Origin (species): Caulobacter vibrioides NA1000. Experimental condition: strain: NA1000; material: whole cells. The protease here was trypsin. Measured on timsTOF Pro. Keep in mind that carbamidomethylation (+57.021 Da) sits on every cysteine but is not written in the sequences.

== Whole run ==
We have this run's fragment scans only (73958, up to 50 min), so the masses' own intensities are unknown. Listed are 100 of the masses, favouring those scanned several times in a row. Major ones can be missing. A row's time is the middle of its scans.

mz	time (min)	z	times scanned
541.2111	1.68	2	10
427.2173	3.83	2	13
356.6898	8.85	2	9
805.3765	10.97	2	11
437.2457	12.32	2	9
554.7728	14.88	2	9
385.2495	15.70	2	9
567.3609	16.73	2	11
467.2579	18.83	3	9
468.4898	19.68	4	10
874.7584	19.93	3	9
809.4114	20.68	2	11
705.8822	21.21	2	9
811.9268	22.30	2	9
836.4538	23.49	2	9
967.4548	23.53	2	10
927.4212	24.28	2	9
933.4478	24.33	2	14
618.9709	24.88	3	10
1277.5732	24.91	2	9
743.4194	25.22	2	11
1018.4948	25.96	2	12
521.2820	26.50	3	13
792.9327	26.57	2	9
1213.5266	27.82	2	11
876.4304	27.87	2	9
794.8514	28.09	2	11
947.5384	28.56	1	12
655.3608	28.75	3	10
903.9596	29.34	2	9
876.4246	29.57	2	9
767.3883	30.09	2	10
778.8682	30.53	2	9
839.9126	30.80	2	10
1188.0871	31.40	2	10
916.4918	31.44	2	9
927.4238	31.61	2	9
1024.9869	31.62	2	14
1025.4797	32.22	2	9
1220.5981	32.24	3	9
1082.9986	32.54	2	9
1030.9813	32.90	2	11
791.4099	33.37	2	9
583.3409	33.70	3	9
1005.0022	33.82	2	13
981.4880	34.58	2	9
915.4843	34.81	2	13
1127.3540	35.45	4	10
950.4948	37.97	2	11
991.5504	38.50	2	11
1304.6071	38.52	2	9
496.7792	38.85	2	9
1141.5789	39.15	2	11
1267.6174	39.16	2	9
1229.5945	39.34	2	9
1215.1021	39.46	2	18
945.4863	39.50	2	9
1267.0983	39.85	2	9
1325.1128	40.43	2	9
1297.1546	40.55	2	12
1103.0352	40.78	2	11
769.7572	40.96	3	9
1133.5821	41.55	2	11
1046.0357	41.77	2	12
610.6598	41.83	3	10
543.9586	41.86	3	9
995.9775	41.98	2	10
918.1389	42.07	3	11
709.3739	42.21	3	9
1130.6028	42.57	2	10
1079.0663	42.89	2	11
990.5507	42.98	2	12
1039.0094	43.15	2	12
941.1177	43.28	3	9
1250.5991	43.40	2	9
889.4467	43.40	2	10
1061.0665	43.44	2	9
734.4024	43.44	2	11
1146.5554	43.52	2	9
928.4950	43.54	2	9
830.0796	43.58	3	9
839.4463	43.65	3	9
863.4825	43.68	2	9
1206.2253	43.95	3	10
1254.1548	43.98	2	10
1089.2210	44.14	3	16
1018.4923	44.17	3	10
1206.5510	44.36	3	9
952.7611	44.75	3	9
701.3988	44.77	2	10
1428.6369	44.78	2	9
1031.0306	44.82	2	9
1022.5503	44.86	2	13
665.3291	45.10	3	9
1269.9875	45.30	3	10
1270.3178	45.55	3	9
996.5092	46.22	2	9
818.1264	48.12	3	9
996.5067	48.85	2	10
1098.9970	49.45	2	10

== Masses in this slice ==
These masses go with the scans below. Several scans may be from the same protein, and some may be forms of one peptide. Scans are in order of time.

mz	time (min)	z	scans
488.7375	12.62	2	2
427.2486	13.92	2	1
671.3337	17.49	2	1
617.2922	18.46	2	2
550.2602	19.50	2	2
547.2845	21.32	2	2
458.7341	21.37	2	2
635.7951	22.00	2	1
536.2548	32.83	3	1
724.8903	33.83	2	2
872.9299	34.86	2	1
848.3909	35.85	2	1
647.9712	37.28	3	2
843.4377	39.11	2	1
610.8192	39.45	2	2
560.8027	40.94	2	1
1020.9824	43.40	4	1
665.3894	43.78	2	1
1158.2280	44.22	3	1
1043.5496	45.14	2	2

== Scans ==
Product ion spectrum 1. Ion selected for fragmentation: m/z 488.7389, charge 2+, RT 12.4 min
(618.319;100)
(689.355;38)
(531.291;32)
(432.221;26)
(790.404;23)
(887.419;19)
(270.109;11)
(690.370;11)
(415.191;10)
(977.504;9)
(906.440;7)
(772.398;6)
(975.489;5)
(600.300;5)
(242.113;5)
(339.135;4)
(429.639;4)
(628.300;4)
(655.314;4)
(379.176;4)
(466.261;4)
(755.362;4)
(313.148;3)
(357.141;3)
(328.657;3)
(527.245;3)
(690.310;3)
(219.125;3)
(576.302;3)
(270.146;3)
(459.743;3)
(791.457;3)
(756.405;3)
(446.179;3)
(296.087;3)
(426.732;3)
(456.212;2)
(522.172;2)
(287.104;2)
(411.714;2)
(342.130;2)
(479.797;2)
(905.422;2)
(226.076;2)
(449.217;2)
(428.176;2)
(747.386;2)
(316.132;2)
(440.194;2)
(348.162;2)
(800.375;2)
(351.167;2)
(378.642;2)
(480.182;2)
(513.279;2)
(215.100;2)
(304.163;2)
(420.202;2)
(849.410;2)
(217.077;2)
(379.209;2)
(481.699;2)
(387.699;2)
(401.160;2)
Fragment annotation: 304.163 [y2]; 432.221 [y3]; 531.291 [y4]; 618.319 [y5]; 689.355 [y6]; 790.404 [y7]; 905.422 [y8]; 415.191 [y3-NH3]; 513.279 [y4-H2O]; 600.300 [y5-H2O]; 772.398 [y7-H2O]; 887.419 [y8-H2O]; 270.109 [b3-H2O]; 428.176 [b5-H2O]; 527.245 [b6-H2O]; 655.314 [b7-H2O]
Peptide: ADTASVQER (confident, 99%)

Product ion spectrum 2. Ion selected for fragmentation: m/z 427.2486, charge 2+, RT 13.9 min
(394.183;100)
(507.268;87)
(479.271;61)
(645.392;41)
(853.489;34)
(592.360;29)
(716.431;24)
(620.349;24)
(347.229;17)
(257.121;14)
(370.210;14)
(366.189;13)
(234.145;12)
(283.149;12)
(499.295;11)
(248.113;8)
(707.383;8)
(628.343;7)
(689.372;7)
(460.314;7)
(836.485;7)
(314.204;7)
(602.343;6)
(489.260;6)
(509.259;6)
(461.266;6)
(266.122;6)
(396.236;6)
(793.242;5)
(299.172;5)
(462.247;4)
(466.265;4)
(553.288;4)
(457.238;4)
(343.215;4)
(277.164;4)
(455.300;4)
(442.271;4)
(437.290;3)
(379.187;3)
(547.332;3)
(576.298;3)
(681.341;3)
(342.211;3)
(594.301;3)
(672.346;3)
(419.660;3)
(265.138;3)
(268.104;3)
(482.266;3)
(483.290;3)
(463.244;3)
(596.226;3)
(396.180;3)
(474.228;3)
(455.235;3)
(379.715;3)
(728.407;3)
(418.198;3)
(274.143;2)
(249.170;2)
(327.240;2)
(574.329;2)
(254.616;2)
Fragment annotation: 234.145 [y2]; 347.229 [y3]; 460.314 [y4]; 645.392 [y6]; 716.431 [y7]; 266.122 [b3]; 394.183 [b4]; 507.268 [b5]; 620.349 [b6]; 707.383 [b7]; 248.113 [b3-H2O]; 489.260 [b5-H2O]; 602.343 [b6-H2O]; 689.372 [b7-H2O]; 366.189 [a4]; 479.271 [a5]; 592.360 [a6]; 853.489 [precursor]; 299.172 [int. GQL]; 370.210 [int. AGQL]
Peptide: HAGQLISK (confident, 99%)

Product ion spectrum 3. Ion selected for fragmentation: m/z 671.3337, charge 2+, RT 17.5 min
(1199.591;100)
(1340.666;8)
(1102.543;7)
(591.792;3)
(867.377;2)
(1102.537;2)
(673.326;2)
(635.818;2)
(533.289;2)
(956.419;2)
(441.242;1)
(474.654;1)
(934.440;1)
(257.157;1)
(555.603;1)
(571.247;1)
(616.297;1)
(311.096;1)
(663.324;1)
Fragment annotation: 533.289 [y5]; 934.440 [y9]; 1102.537 [y11]; 1199.591 [y12]; 635.818 [y13^2]
Peptide: AAPPASAQDAEVSK (fairly confident, 90%)

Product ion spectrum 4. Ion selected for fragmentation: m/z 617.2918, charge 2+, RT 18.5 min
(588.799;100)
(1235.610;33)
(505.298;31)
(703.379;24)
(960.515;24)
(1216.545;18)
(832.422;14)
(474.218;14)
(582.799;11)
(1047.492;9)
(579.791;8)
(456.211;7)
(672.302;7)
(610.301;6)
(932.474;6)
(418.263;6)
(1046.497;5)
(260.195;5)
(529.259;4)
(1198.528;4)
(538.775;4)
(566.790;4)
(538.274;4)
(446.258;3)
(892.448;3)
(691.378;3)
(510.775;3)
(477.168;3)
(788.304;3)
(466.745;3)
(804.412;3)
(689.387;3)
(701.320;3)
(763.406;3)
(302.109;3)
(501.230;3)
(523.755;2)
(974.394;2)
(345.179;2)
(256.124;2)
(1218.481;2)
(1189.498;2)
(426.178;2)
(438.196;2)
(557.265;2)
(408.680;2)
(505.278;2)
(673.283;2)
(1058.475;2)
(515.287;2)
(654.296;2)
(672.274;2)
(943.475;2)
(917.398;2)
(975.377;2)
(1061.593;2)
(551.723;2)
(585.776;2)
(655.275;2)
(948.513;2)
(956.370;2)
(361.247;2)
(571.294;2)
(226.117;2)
Fragment annotation: 260.195 [y2]; 446.258 [y4]; 689.387 [y6]; 804.412 [y7]; 932.474 [y8]; 466.745 [y8^2]; 1047.492 [y9]; 302.109 [b2]; 974.394 [b8]; 956.370 [b8-H2O]
Peptide: WDQDDKADLK (fairly confident, 90%)

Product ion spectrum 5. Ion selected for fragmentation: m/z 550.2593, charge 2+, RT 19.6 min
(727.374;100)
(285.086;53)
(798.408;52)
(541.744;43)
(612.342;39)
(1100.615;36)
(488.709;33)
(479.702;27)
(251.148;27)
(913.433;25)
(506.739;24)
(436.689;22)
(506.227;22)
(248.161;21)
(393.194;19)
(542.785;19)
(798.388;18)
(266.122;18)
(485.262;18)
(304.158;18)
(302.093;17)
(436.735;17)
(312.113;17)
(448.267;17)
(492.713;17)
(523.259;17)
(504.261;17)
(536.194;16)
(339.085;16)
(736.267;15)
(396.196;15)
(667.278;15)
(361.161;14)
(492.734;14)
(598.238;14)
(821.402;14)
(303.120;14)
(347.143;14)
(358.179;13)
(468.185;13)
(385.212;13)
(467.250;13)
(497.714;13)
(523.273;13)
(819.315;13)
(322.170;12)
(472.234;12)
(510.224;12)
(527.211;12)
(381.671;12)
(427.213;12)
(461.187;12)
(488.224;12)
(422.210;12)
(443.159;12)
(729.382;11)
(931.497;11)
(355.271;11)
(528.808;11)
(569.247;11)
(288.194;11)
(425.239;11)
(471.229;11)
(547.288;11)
Fragment annotation: 248.161 [y2]; 385.212 [y3]; 612.342 [y6]; 727.374 [y7]; 798.408 [y8]; 913.433 [y9]; 569.247 [b5-H2O]; 541.744 [precursor-NH3^2]; 266.122 [int. AGH]
Peptide: WDADVAGHTK (confident, 99%)

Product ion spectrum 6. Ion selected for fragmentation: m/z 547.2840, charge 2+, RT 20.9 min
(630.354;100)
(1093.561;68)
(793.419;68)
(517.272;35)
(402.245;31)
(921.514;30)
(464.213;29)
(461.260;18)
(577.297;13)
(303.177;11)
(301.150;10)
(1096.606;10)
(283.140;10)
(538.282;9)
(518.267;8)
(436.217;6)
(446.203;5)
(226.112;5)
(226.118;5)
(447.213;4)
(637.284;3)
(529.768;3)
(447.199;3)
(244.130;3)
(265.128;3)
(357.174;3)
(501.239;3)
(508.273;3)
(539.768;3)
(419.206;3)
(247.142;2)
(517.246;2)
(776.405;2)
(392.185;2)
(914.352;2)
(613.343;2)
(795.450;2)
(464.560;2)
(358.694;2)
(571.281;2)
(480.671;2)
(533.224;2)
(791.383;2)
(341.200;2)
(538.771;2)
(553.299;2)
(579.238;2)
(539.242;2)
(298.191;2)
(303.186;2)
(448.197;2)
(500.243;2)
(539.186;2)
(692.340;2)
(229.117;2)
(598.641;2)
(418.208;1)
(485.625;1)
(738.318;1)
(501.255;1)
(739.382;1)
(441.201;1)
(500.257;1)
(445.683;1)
Fragment annotation: 303.177 [y3]; 402.245 [y4]; 517.272 [y5]; 630.354 [y6]; 793.419 [y7]; 921.514 [y8]; 461.260 [y8^2]; 301.150 [b3]; 464.213 [b4]; 577.297 [b5]; 500.243 [y5-NH3]; 283.140 [b3-H2O]; 446.203 [b4-H2O]; 436.217 [a4]; 538.282 [precursor-H2O^2]; 538.771 [precursor-NH3^2]; 1093.561 [precursor]; 229.117 [int. ID]; 244.130 [int. DK]
Peptide: GDKYIDVAGR (confident, 99%)

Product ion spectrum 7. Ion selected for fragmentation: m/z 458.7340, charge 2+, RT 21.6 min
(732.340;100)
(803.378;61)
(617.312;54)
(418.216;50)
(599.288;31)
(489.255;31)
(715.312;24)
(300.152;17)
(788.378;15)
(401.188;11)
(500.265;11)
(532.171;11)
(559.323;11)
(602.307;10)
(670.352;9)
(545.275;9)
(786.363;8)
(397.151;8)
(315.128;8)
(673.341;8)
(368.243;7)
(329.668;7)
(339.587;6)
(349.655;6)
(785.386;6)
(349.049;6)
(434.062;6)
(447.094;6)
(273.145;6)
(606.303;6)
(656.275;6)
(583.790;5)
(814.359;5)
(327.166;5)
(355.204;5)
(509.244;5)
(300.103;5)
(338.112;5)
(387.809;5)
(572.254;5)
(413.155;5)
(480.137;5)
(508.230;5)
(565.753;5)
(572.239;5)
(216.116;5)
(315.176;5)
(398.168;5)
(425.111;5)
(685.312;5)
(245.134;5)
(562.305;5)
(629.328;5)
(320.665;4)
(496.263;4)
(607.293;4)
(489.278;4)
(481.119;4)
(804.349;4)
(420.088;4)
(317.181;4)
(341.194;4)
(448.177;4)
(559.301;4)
Fragment annotation: 418.216 [y3]; 489.255 [y4]; 245.134 [y4^2]; 617.312 [y5]; 732.340 [y6]; 803.378 [y7]; 300.152 [b3]; 401.188 [y3-NH3]; 715.312 [y6-NH3]; 786.363 [y7-NH3]; 315.128 [int. ADQ]
Peptide: LADQAGWR (confident, 99%)

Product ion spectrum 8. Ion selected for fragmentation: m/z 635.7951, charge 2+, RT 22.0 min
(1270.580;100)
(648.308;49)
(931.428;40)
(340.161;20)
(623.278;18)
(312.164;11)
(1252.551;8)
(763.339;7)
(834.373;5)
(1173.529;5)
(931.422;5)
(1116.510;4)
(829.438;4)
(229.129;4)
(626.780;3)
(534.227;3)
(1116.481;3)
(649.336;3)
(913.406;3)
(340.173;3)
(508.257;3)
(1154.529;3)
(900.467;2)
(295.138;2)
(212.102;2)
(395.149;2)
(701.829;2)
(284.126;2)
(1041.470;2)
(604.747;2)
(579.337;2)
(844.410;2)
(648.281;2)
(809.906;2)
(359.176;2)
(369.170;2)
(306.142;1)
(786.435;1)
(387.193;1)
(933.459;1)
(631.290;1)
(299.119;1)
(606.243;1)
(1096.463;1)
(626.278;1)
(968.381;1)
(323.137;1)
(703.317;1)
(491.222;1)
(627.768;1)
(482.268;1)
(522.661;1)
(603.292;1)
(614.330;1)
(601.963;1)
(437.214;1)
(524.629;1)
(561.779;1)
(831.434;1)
Fragment annotation: no ion series assigned
Peptide: unassigned

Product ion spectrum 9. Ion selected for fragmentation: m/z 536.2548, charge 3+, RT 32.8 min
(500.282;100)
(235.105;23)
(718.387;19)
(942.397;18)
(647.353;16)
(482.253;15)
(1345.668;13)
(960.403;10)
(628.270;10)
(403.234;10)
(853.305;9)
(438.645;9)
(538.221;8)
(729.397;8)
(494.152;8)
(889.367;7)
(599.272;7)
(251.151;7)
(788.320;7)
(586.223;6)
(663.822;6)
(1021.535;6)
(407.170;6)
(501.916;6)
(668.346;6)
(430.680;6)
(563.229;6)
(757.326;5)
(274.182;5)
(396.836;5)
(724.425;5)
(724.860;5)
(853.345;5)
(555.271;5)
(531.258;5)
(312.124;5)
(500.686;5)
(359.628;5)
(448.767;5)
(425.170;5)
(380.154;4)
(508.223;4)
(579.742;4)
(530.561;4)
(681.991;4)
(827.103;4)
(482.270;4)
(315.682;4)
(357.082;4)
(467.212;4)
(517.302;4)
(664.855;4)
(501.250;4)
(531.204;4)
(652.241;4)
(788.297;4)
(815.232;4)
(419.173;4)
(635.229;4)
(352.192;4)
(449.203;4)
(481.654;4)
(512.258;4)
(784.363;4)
Fragment annotation: 274.182 [y2]; 403.234 [y3]; 500.282 [y4]; 647.353 [y5]; 718.387 [y6]; 1021.535 [y9]; 586.223 [b5]; 788.320 [b7]; 889.367 [b8]; 960.403 [b9]; 482.270 [y4-H2O]; 663.822 [y12-H2O^2]; 942.397 [b9-H2O]; 235.105 [a2]
Peptide: DFADHTTTAFPEVR (confident, 99%)

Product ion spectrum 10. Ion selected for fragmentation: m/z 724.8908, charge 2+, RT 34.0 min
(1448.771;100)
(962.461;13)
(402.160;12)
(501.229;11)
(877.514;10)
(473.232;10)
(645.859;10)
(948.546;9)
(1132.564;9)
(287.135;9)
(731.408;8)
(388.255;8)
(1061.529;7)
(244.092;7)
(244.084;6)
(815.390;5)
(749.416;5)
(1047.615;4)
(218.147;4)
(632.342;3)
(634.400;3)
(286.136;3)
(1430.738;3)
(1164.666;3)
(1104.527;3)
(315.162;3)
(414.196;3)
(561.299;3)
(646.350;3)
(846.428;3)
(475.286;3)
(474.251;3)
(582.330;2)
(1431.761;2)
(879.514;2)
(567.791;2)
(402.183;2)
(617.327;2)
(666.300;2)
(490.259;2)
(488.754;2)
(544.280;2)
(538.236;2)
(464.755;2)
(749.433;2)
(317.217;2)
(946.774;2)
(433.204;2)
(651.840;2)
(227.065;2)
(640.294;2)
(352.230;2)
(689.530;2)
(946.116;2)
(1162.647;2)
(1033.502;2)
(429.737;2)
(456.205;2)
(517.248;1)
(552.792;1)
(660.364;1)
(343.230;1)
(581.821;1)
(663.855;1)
Fragment annotation: 218.147 [y2]; 317.217 [y3]; 388.255 [y4]; 634.400 [y6]; 749.416 [y7]; 877.514 [y8]; 948.546 [y9]; 1047.615 [y10]; 1162.647 [y11]; 581.821 [y11^2]; 645.859 [y12^2]; 287.135 [b3]; 402.160 [b4]; 501.229 [b5]; 815.390 [b8]; 962.461 [b9]; 1061.529 [b10]; 1132.564 [b11]; 651.840 [b13^2]; 731.408 [y7-H2O]; 473.232 [a5]; 1448.771 [precursor]; 414.196 [int. AQDV]
Peptide: SAQDVAKDFVAVAK (confident, 99%)

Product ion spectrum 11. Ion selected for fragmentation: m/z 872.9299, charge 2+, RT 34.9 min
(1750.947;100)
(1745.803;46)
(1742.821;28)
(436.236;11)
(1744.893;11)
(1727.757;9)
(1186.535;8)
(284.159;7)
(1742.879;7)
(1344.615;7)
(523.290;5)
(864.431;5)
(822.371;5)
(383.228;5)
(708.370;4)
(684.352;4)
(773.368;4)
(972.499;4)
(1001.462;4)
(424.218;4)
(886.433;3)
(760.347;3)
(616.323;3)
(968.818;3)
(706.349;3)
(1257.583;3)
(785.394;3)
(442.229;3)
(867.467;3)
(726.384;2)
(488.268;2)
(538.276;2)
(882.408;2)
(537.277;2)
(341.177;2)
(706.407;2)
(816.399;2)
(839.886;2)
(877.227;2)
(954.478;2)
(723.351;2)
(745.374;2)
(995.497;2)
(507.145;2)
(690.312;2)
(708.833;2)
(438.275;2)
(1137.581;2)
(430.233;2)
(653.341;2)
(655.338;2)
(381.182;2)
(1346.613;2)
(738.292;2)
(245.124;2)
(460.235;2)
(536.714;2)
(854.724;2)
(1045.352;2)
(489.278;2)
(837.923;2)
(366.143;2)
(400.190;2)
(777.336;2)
Fragment annotation: 436.236 [y3]; 537.277 [y4]; 684.352 [y5]; 785.394 [y6]; 1001.462 [y8]; 1186.535 [y11]; 1257.583 [y12]; 1344.615 [y13]; 488.268 [b5]; 616.323 [b7]; 284.159 [b3-H2O]; 383.228 [b4-H2O]; 655.338 [b8-H2O]; 726.384 [b9-H2O]; 864.431 [precursor-NH3^2]
Peptide: TVTVSAGGASETFTFNR (confident, 99%)

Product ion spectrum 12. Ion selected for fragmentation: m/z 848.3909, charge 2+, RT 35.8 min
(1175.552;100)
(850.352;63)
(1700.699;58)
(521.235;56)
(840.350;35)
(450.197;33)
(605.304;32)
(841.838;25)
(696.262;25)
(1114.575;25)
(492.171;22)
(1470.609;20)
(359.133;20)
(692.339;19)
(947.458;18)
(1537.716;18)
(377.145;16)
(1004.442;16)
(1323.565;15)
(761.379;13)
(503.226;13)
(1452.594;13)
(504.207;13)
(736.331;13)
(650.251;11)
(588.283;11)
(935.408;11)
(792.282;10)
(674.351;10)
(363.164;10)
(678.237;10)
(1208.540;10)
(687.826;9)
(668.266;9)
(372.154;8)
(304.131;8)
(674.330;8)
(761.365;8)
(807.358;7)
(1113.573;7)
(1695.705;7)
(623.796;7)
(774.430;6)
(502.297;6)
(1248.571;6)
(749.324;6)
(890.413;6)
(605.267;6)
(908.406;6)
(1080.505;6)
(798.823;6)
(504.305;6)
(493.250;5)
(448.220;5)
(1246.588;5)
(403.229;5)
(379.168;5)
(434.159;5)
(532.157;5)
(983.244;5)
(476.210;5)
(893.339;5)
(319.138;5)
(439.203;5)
Fragment annotation: 403.229 [y3]; 502.297 [y4]; 674.351 [y6]; 761.379 [y7]; 947.458 [y8]; 1175.552 [y10]; 588.283 [y10^2]; 1246.588 [y11]; 623.796 [y11^2]; 687.826 [y12^2]; 1537.716 [y13]; 450.197 [b4]; 521.235 [b5]; 749.324 [b7]; 935.408 [b8]; 304.131 [b3-H2O]; 503.226 [b5-H2O]; 504.207 [b5-NH3]; 1004.442 [b9-H2O]; 363.164 [int. YQA]
Peptide: ASYQAPMWSGDVEVR (confident, 99%)

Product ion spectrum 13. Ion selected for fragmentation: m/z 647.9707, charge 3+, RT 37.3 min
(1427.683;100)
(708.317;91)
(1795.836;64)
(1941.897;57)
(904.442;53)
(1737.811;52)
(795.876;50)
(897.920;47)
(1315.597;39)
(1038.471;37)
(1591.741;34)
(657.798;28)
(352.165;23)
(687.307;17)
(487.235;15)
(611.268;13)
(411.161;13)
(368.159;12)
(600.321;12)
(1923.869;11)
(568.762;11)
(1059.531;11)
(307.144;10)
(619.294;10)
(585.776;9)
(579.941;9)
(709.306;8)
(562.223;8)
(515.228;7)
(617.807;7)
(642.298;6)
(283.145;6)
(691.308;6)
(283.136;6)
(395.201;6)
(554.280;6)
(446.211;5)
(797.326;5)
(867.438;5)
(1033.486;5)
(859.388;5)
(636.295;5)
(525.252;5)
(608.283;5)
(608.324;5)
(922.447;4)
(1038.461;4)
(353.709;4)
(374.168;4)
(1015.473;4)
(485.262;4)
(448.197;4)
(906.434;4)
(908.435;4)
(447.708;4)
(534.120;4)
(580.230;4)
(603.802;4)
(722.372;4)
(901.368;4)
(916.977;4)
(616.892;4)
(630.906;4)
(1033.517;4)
Fragment annotation: 611.268 [y5]; 708.317 [y6]; 904.442 [y8]; 1033.486 [y9]; 585.776 [y10^2]; 657.798 [y12^2]; 1427.683 [y13]; 795.876 [y14^2]; 1737.811 [y15]; 579.941 [y15^3]; 897.920 [y16^2]; 352.165 [b3]; 515.228 [b4]; 1038.471 [b9]; 1015.473 [y9-H2O]; 446.211 [b8-H2O^2]; 487.235 [a4]; 642.298 [precursor-NH3^3]; 1941.897 [precursor]; 368.159 [int. GFY]; 395.201 [int. LGSH]; 411.161 [int. GSHE]
Peptide: FGFYLGSHEPVPYEGDK (confident, 99%)

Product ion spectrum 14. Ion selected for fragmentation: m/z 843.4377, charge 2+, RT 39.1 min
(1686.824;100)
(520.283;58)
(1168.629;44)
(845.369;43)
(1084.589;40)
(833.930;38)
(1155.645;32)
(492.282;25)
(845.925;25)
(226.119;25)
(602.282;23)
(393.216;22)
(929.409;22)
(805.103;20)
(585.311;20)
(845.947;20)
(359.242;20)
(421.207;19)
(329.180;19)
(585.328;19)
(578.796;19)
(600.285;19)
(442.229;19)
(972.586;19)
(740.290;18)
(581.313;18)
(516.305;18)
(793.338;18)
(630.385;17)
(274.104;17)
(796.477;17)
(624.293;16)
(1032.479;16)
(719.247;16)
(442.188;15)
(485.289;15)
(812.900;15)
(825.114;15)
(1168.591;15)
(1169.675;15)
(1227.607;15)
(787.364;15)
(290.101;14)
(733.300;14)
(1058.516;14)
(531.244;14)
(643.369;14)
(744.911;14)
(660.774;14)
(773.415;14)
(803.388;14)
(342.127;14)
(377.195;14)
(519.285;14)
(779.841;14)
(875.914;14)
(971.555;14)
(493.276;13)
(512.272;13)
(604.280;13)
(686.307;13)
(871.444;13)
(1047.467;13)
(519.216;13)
Fragment annotation: 359.242 [y3]; 630.385 [y6]; 485.289 [y9^2]; 1084.589 [y10]; 1155.645 [y11]; 274.104 [b3]; 531.244 [b6]; 602.282 [b7]
Peptide: SDAASVADPELTAVLAR (fairly confident, 90%)

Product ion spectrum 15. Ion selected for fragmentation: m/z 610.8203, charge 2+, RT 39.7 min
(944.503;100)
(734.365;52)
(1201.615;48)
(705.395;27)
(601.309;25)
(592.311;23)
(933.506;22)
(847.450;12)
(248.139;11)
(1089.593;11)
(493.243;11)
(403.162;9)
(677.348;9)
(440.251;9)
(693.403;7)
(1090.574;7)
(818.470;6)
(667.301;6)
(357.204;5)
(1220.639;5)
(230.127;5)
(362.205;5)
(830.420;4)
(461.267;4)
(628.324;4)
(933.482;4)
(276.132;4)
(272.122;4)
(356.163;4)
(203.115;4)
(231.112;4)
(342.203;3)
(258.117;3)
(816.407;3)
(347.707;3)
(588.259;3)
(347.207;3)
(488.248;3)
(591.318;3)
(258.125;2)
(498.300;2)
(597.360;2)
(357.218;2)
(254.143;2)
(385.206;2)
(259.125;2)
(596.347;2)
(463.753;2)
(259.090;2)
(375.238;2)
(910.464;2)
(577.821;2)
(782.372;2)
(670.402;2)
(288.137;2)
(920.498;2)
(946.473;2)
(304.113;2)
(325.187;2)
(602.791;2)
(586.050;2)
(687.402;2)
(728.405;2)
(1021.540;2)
Fragment annotation: 362.205 [y4]; 493.243 [y5]; 592.311 [y6]; 705.395 [y7]; 933.506 [y9]; 1089.593 [y11]; 288.137 [b3]; 403.162 [b4]; 728.405 [b7]; 1220.639 [precursor]; 272.122 [int. GVD]; 342.203 [int. DIL]; 385.206 [int. GVDI]
Peptide: MGVDILVMGGTK (confident, 99%)

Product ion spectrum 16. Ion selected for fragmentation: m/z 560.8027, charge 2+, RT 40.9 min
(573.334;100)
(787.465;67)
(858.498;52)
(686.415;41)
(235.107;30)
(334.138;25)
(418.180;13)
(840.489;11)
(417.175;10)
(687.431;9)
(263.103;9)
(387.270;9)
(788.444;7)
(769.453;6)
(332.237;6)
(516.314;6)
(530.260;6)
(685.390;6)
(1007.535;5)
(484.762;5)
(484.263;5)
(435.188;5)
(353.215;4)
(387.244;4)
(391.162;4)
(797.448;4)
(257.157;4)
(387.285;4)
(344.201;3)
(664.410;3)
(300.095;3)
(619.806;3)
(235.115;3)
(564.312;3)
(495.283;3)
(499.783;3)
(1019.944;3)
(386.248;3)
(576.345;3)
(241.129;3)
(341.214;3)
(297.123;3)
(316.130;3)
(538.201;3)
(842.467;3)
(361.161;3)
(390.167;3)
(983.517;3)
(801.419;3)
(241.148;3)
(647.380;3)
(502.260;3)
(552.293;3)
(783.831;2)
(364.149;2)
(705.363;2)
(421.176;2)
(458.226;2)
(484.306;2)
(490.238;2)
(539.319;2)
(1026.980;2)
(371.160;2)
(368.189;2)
Fragment annotation: 387.270 [y3]; 516.314 [y4]; 573.334 [y5]; 686.415 [y6]; 787.465 [y7]; 858.498 [y8]; 263.103 [b2]; 334.138 [b3]; 435.188 [b4]; 257.157 [y2-NH3]; 769.453 [y7-H2O]; 840.489 [y8-H2O]; 316.130 [b3-H2O]; 417.175 [b4-H2O]; 530.260 [b5-H2O]; 235.107 [a2]; 552.293 [precursor-NH3^2]
Peptide: DFATLGELVR (confident, 99%)

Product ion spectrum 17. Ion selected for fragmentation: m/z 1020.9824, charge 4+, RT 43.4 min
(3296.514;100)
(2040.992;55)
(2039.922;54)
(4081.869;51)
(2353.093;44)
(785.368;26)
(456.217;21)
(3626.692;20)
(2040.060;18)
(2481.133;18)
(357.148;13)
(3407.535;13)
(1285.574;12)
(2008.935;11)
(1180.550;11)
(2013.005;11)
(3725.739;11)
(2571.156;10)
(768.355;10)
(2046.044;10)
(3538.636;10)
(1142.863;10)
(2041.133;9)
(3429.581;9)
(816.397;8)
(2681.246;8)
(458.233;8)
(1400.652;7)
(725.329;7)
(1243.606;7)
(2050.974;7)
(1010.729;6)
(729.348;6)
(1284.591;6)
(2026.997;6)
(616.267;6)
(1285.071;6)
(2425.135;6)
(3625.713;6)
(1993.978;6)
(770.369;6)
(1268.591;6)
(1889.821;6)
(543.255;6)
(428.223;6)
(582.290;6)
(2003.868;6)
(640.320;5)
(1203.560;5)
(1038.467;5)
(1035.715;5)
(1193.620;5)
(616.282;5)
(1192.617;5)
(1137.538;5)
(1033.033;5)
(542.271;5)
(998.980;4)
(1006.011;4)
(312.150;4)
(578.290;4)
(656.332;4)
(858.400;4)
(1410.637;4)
Fragment annotation: 578.290 [y10^2]; 1284.591 [y11]; 2353.093 [y20]; 2481.133 [y22]; 2681.246 [y24]; 3296.514 [y30]; 3538.636 [y32]; 3625.713 [y33]; 357.148 [b4]; 456.217 [b5]; 543.255 [b6]; 656.332 [b7]; 785.368 [b8]; 1400.652 [b14]; 1137.538 [y10-H2O]; 770.369 [y13-H2O^2]; 1203.560 [y21-H2O^2]; 3407.535 [y31-H2O]; 768.355 [b8-NH3]; 2008.935 [b21-NH3]; 428.223 [a5]; 616.267 [int. PGGQFE]; 3626.692 [y33 iso1]
Peptide: NGANVSLEPGGQFELSGAPLSTMHEICEETGQHLDEVK (fairly confident, 90%)

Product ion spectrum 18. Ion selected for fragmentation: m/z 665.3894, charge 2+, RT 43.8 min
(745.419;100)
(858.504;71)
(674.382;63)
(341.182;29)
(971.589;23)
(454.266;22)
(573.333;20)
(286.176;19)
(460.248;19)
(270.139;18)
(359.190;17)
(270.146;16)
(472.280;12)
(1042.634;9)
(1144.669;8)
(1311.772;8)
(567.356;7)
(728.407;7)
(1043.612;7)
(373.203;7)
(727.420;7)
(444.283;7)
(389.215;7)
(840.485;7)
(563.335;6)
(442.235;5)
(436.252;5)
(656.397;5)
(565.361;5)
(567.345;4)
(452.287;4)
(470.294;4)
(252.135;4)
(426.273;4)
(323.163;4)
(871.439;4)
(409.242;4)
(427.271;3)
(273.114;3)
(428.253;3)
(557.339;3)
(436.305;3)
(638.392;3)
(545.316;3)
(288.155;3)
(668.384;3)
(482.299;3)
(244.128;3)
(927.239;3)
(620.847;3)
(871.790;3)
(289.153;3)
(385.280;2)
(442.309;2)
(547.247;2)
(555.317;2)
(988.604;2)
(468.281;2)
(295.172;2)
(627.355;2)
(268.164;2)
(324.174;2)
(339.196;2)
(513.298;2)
Fragment annotation: 389.215 [y3]; 460.248 [y4]; 573.333 [y5]; 674.382 [y6]; 745.419 [y7]; 858.504 [y8]; 971.589 [y9]; 1042.634 [y10]; 288.155 [b3]; 359.190 [b4]; 472.280 [b5]; 656.397 [b7]; 273.114 [y2-NH3]; 442.235 [y4-H2O]; 555.317 [y5-H2O]; 727.420 [y7-H2O]; 840.485 [y8-H2O]; 513.298 [y10-NH3^2]; 563.335 [y11-H2O^2]; 270.146 [b3-H2O]; 341.182 [b4-H2O]; 454.266 [b5-H2O]; 567.345 [b6-H2O]; 638.392 [b7-H2O]; 444.283 [a5]; 268.164 [int. TAL-H2O]; 286.176 [int. TAL]
Peptide: SVTALLATIAVDR (confident, 99%)

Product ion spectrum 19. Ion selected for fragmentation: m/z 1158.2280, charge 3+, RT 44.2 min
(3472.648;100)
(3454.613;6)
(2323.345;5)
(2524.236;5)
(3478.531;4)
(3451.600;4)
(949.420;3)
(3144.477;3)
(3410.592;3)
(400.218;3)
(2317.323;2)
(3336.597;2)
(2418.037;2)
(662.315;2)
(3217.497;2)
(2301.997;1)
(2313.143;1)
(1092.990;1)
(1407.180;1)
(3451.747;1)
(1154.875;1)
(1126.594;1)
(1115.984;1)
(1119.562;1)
Fragment annotation: 2524.236 [y24]; 3144.477 [y30]; 400.218 [b5]; 662.315 [b7]; 949.420 [b10]; 1115.984 [b22^2]; 2301.997 [b23]; 3472.648 [precursor]
Peptide: SGLAAFDADTPSPGDEDRLDEAADPVAFTLGVPR (tentative, 60%)

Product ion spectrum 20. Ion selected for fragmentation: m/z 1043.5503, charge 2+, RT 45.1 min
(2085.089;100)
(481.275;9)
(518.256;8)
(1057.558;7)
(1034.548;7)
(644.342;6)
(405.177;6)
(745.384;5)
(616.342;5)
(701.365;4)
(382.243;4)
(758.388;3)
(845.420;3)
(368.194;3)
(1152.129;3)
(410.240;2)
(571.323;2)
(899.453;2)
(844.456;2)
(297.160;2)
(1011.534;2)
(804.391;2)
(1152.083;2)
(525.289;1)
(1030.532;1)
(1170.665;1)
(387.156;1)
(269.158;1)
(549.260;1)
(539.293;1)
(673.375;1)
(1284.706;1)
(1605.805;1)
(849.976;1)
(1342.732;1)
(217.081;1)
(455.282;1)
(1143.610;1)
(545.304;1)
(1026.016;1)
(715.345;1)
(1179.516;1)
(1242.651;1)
Fragment annotation: 405.177 [y3]; 518.256 [y4]; 745.384 [y6]; 844.456 [y7]; 1057.558 [y10]; 1170.665 [y11]; 1605.805 [y16]; 297.160 [b4]; 410.240 [b5]; 481.275 [b6]; 644.342 [b7]; 701.365 [b8]; 758.388 [b9]; 845.420 [b10]; 1242.651 [b15]; 387.156 [y3-H2O]; 1011.534 [b12-H2O]; 382.243 [a5]; 1034.548 [precursor-H2O^2]
Peptide: GPAALAYGGSAIGGVVNIIDDR (confident, 99%)

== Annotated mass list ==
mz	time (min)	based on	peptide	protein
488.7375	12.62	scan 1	ADTASVQER	Glutamate--cysteine ligase (A0A0H3CDJ0)
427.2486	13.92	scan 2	HAGQLISK	Low-specificity L-threonine aldolase (A0A0H3CBP0)
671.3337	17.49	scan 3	AAPPASAQDAEVSK	TonB-dependent receptor (A0A0H3C421)
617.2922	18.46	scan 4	WDQDDKADLK	Beta-lactamase family protein (A0A0H3C844)
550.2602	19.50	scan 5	WDADVAGHTK	Beta-lactamase family protein (A0A0H3C844)
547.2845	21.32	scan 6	GDKYIDVAGR	Glutamate--cysteine ligase (A0A0H3CDJ0)
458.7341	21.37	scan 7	LADQAGWR	moaD
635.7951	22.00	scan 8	not assigned	-
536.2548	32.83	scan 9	DFADHTTTAFPEVR	Glutamate--cysteine ligase (A0A0H3CDJ0)
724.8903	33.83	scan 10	SAQDVAKDFVAVAK	Glutamate--cysteine ligase (A0A0H3CDJ0)
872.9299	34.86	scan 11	TVTVSAGGASETFTFNR	Uncharacterized protein (A0A0H3CB51)
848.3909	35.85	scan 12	ASYQAPMWSGDVEVR	TonB-dependent receptor (A0A0H3C421)
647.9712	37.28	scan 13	FGFYLGSHEPVPYEGDK	Glutamate--cysteine ligase (A0A0H3CDJ0)
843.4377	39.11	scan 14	SDAASVADPELTAVLAR	Beta-lactamase family protein (A0A0H3C844)
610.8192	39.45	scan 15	MGVDILVMGGTK	Low-specificity L-threonine aldolase (A0A0H3CBP0)
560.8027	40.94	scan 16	DFATLGELVR	Beta-lactamase family protein (A0A0H3C844)
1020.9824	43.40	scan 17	NGANVSLEPGGQFELSGAPLSTMHEICEETGQHLDEVK	Glutamate--cysteine ligase (A0A0H3CDJ0)
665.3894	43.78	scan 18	SVTALLATIAVDR	Beta-lactamase family protein (A0A0H3C844)
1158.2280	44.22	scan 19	SGLAAFDADTPSPGDEDRLDEAADPVAFTLGVPR (uncertain)	Beta-lactamase family protein (A0A0H3C844), if the peptide is right
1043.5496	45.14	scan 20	GPAALAYGGSAIGGVVNIIDDR	TonB-dependent receptor (A0A0H3C421)

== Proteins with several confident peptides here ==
- Scans 1, 6, 9, 10, 13 and 17: 6 peptides of Glutamate--cysteine ligase (CCNA_03527, A0A0H3CDJ0). These scans cover residues 2-10, 40-56, 85-122, 268-277, 299-312 and 382-395 of its 453 residues.
- Scans 2 and 15: 2 peptides of Low-specificity L-threonine aldolase (CCNA_03190, A0A0H3CBP0). These scans cover residues 197-208 and 234-241 of its 344 residues.
- Scans 3, 12 and 20: 3 peptides of TonB-dependent receptor (CCNA_00214, A0A0H3C421). These scans cover residues 27-40, 143-164 and 592-606 of its 681 residues.
- Scans 4, 5, 14, 16 and 18: 5 peptides of Beta-lactamase family protein (CCNA_00912, A0A0H3C844). These scans cover residues 32-58, 91-103, 220-229 and 240-249 of its 355 residues. Scan 19 may belong here too.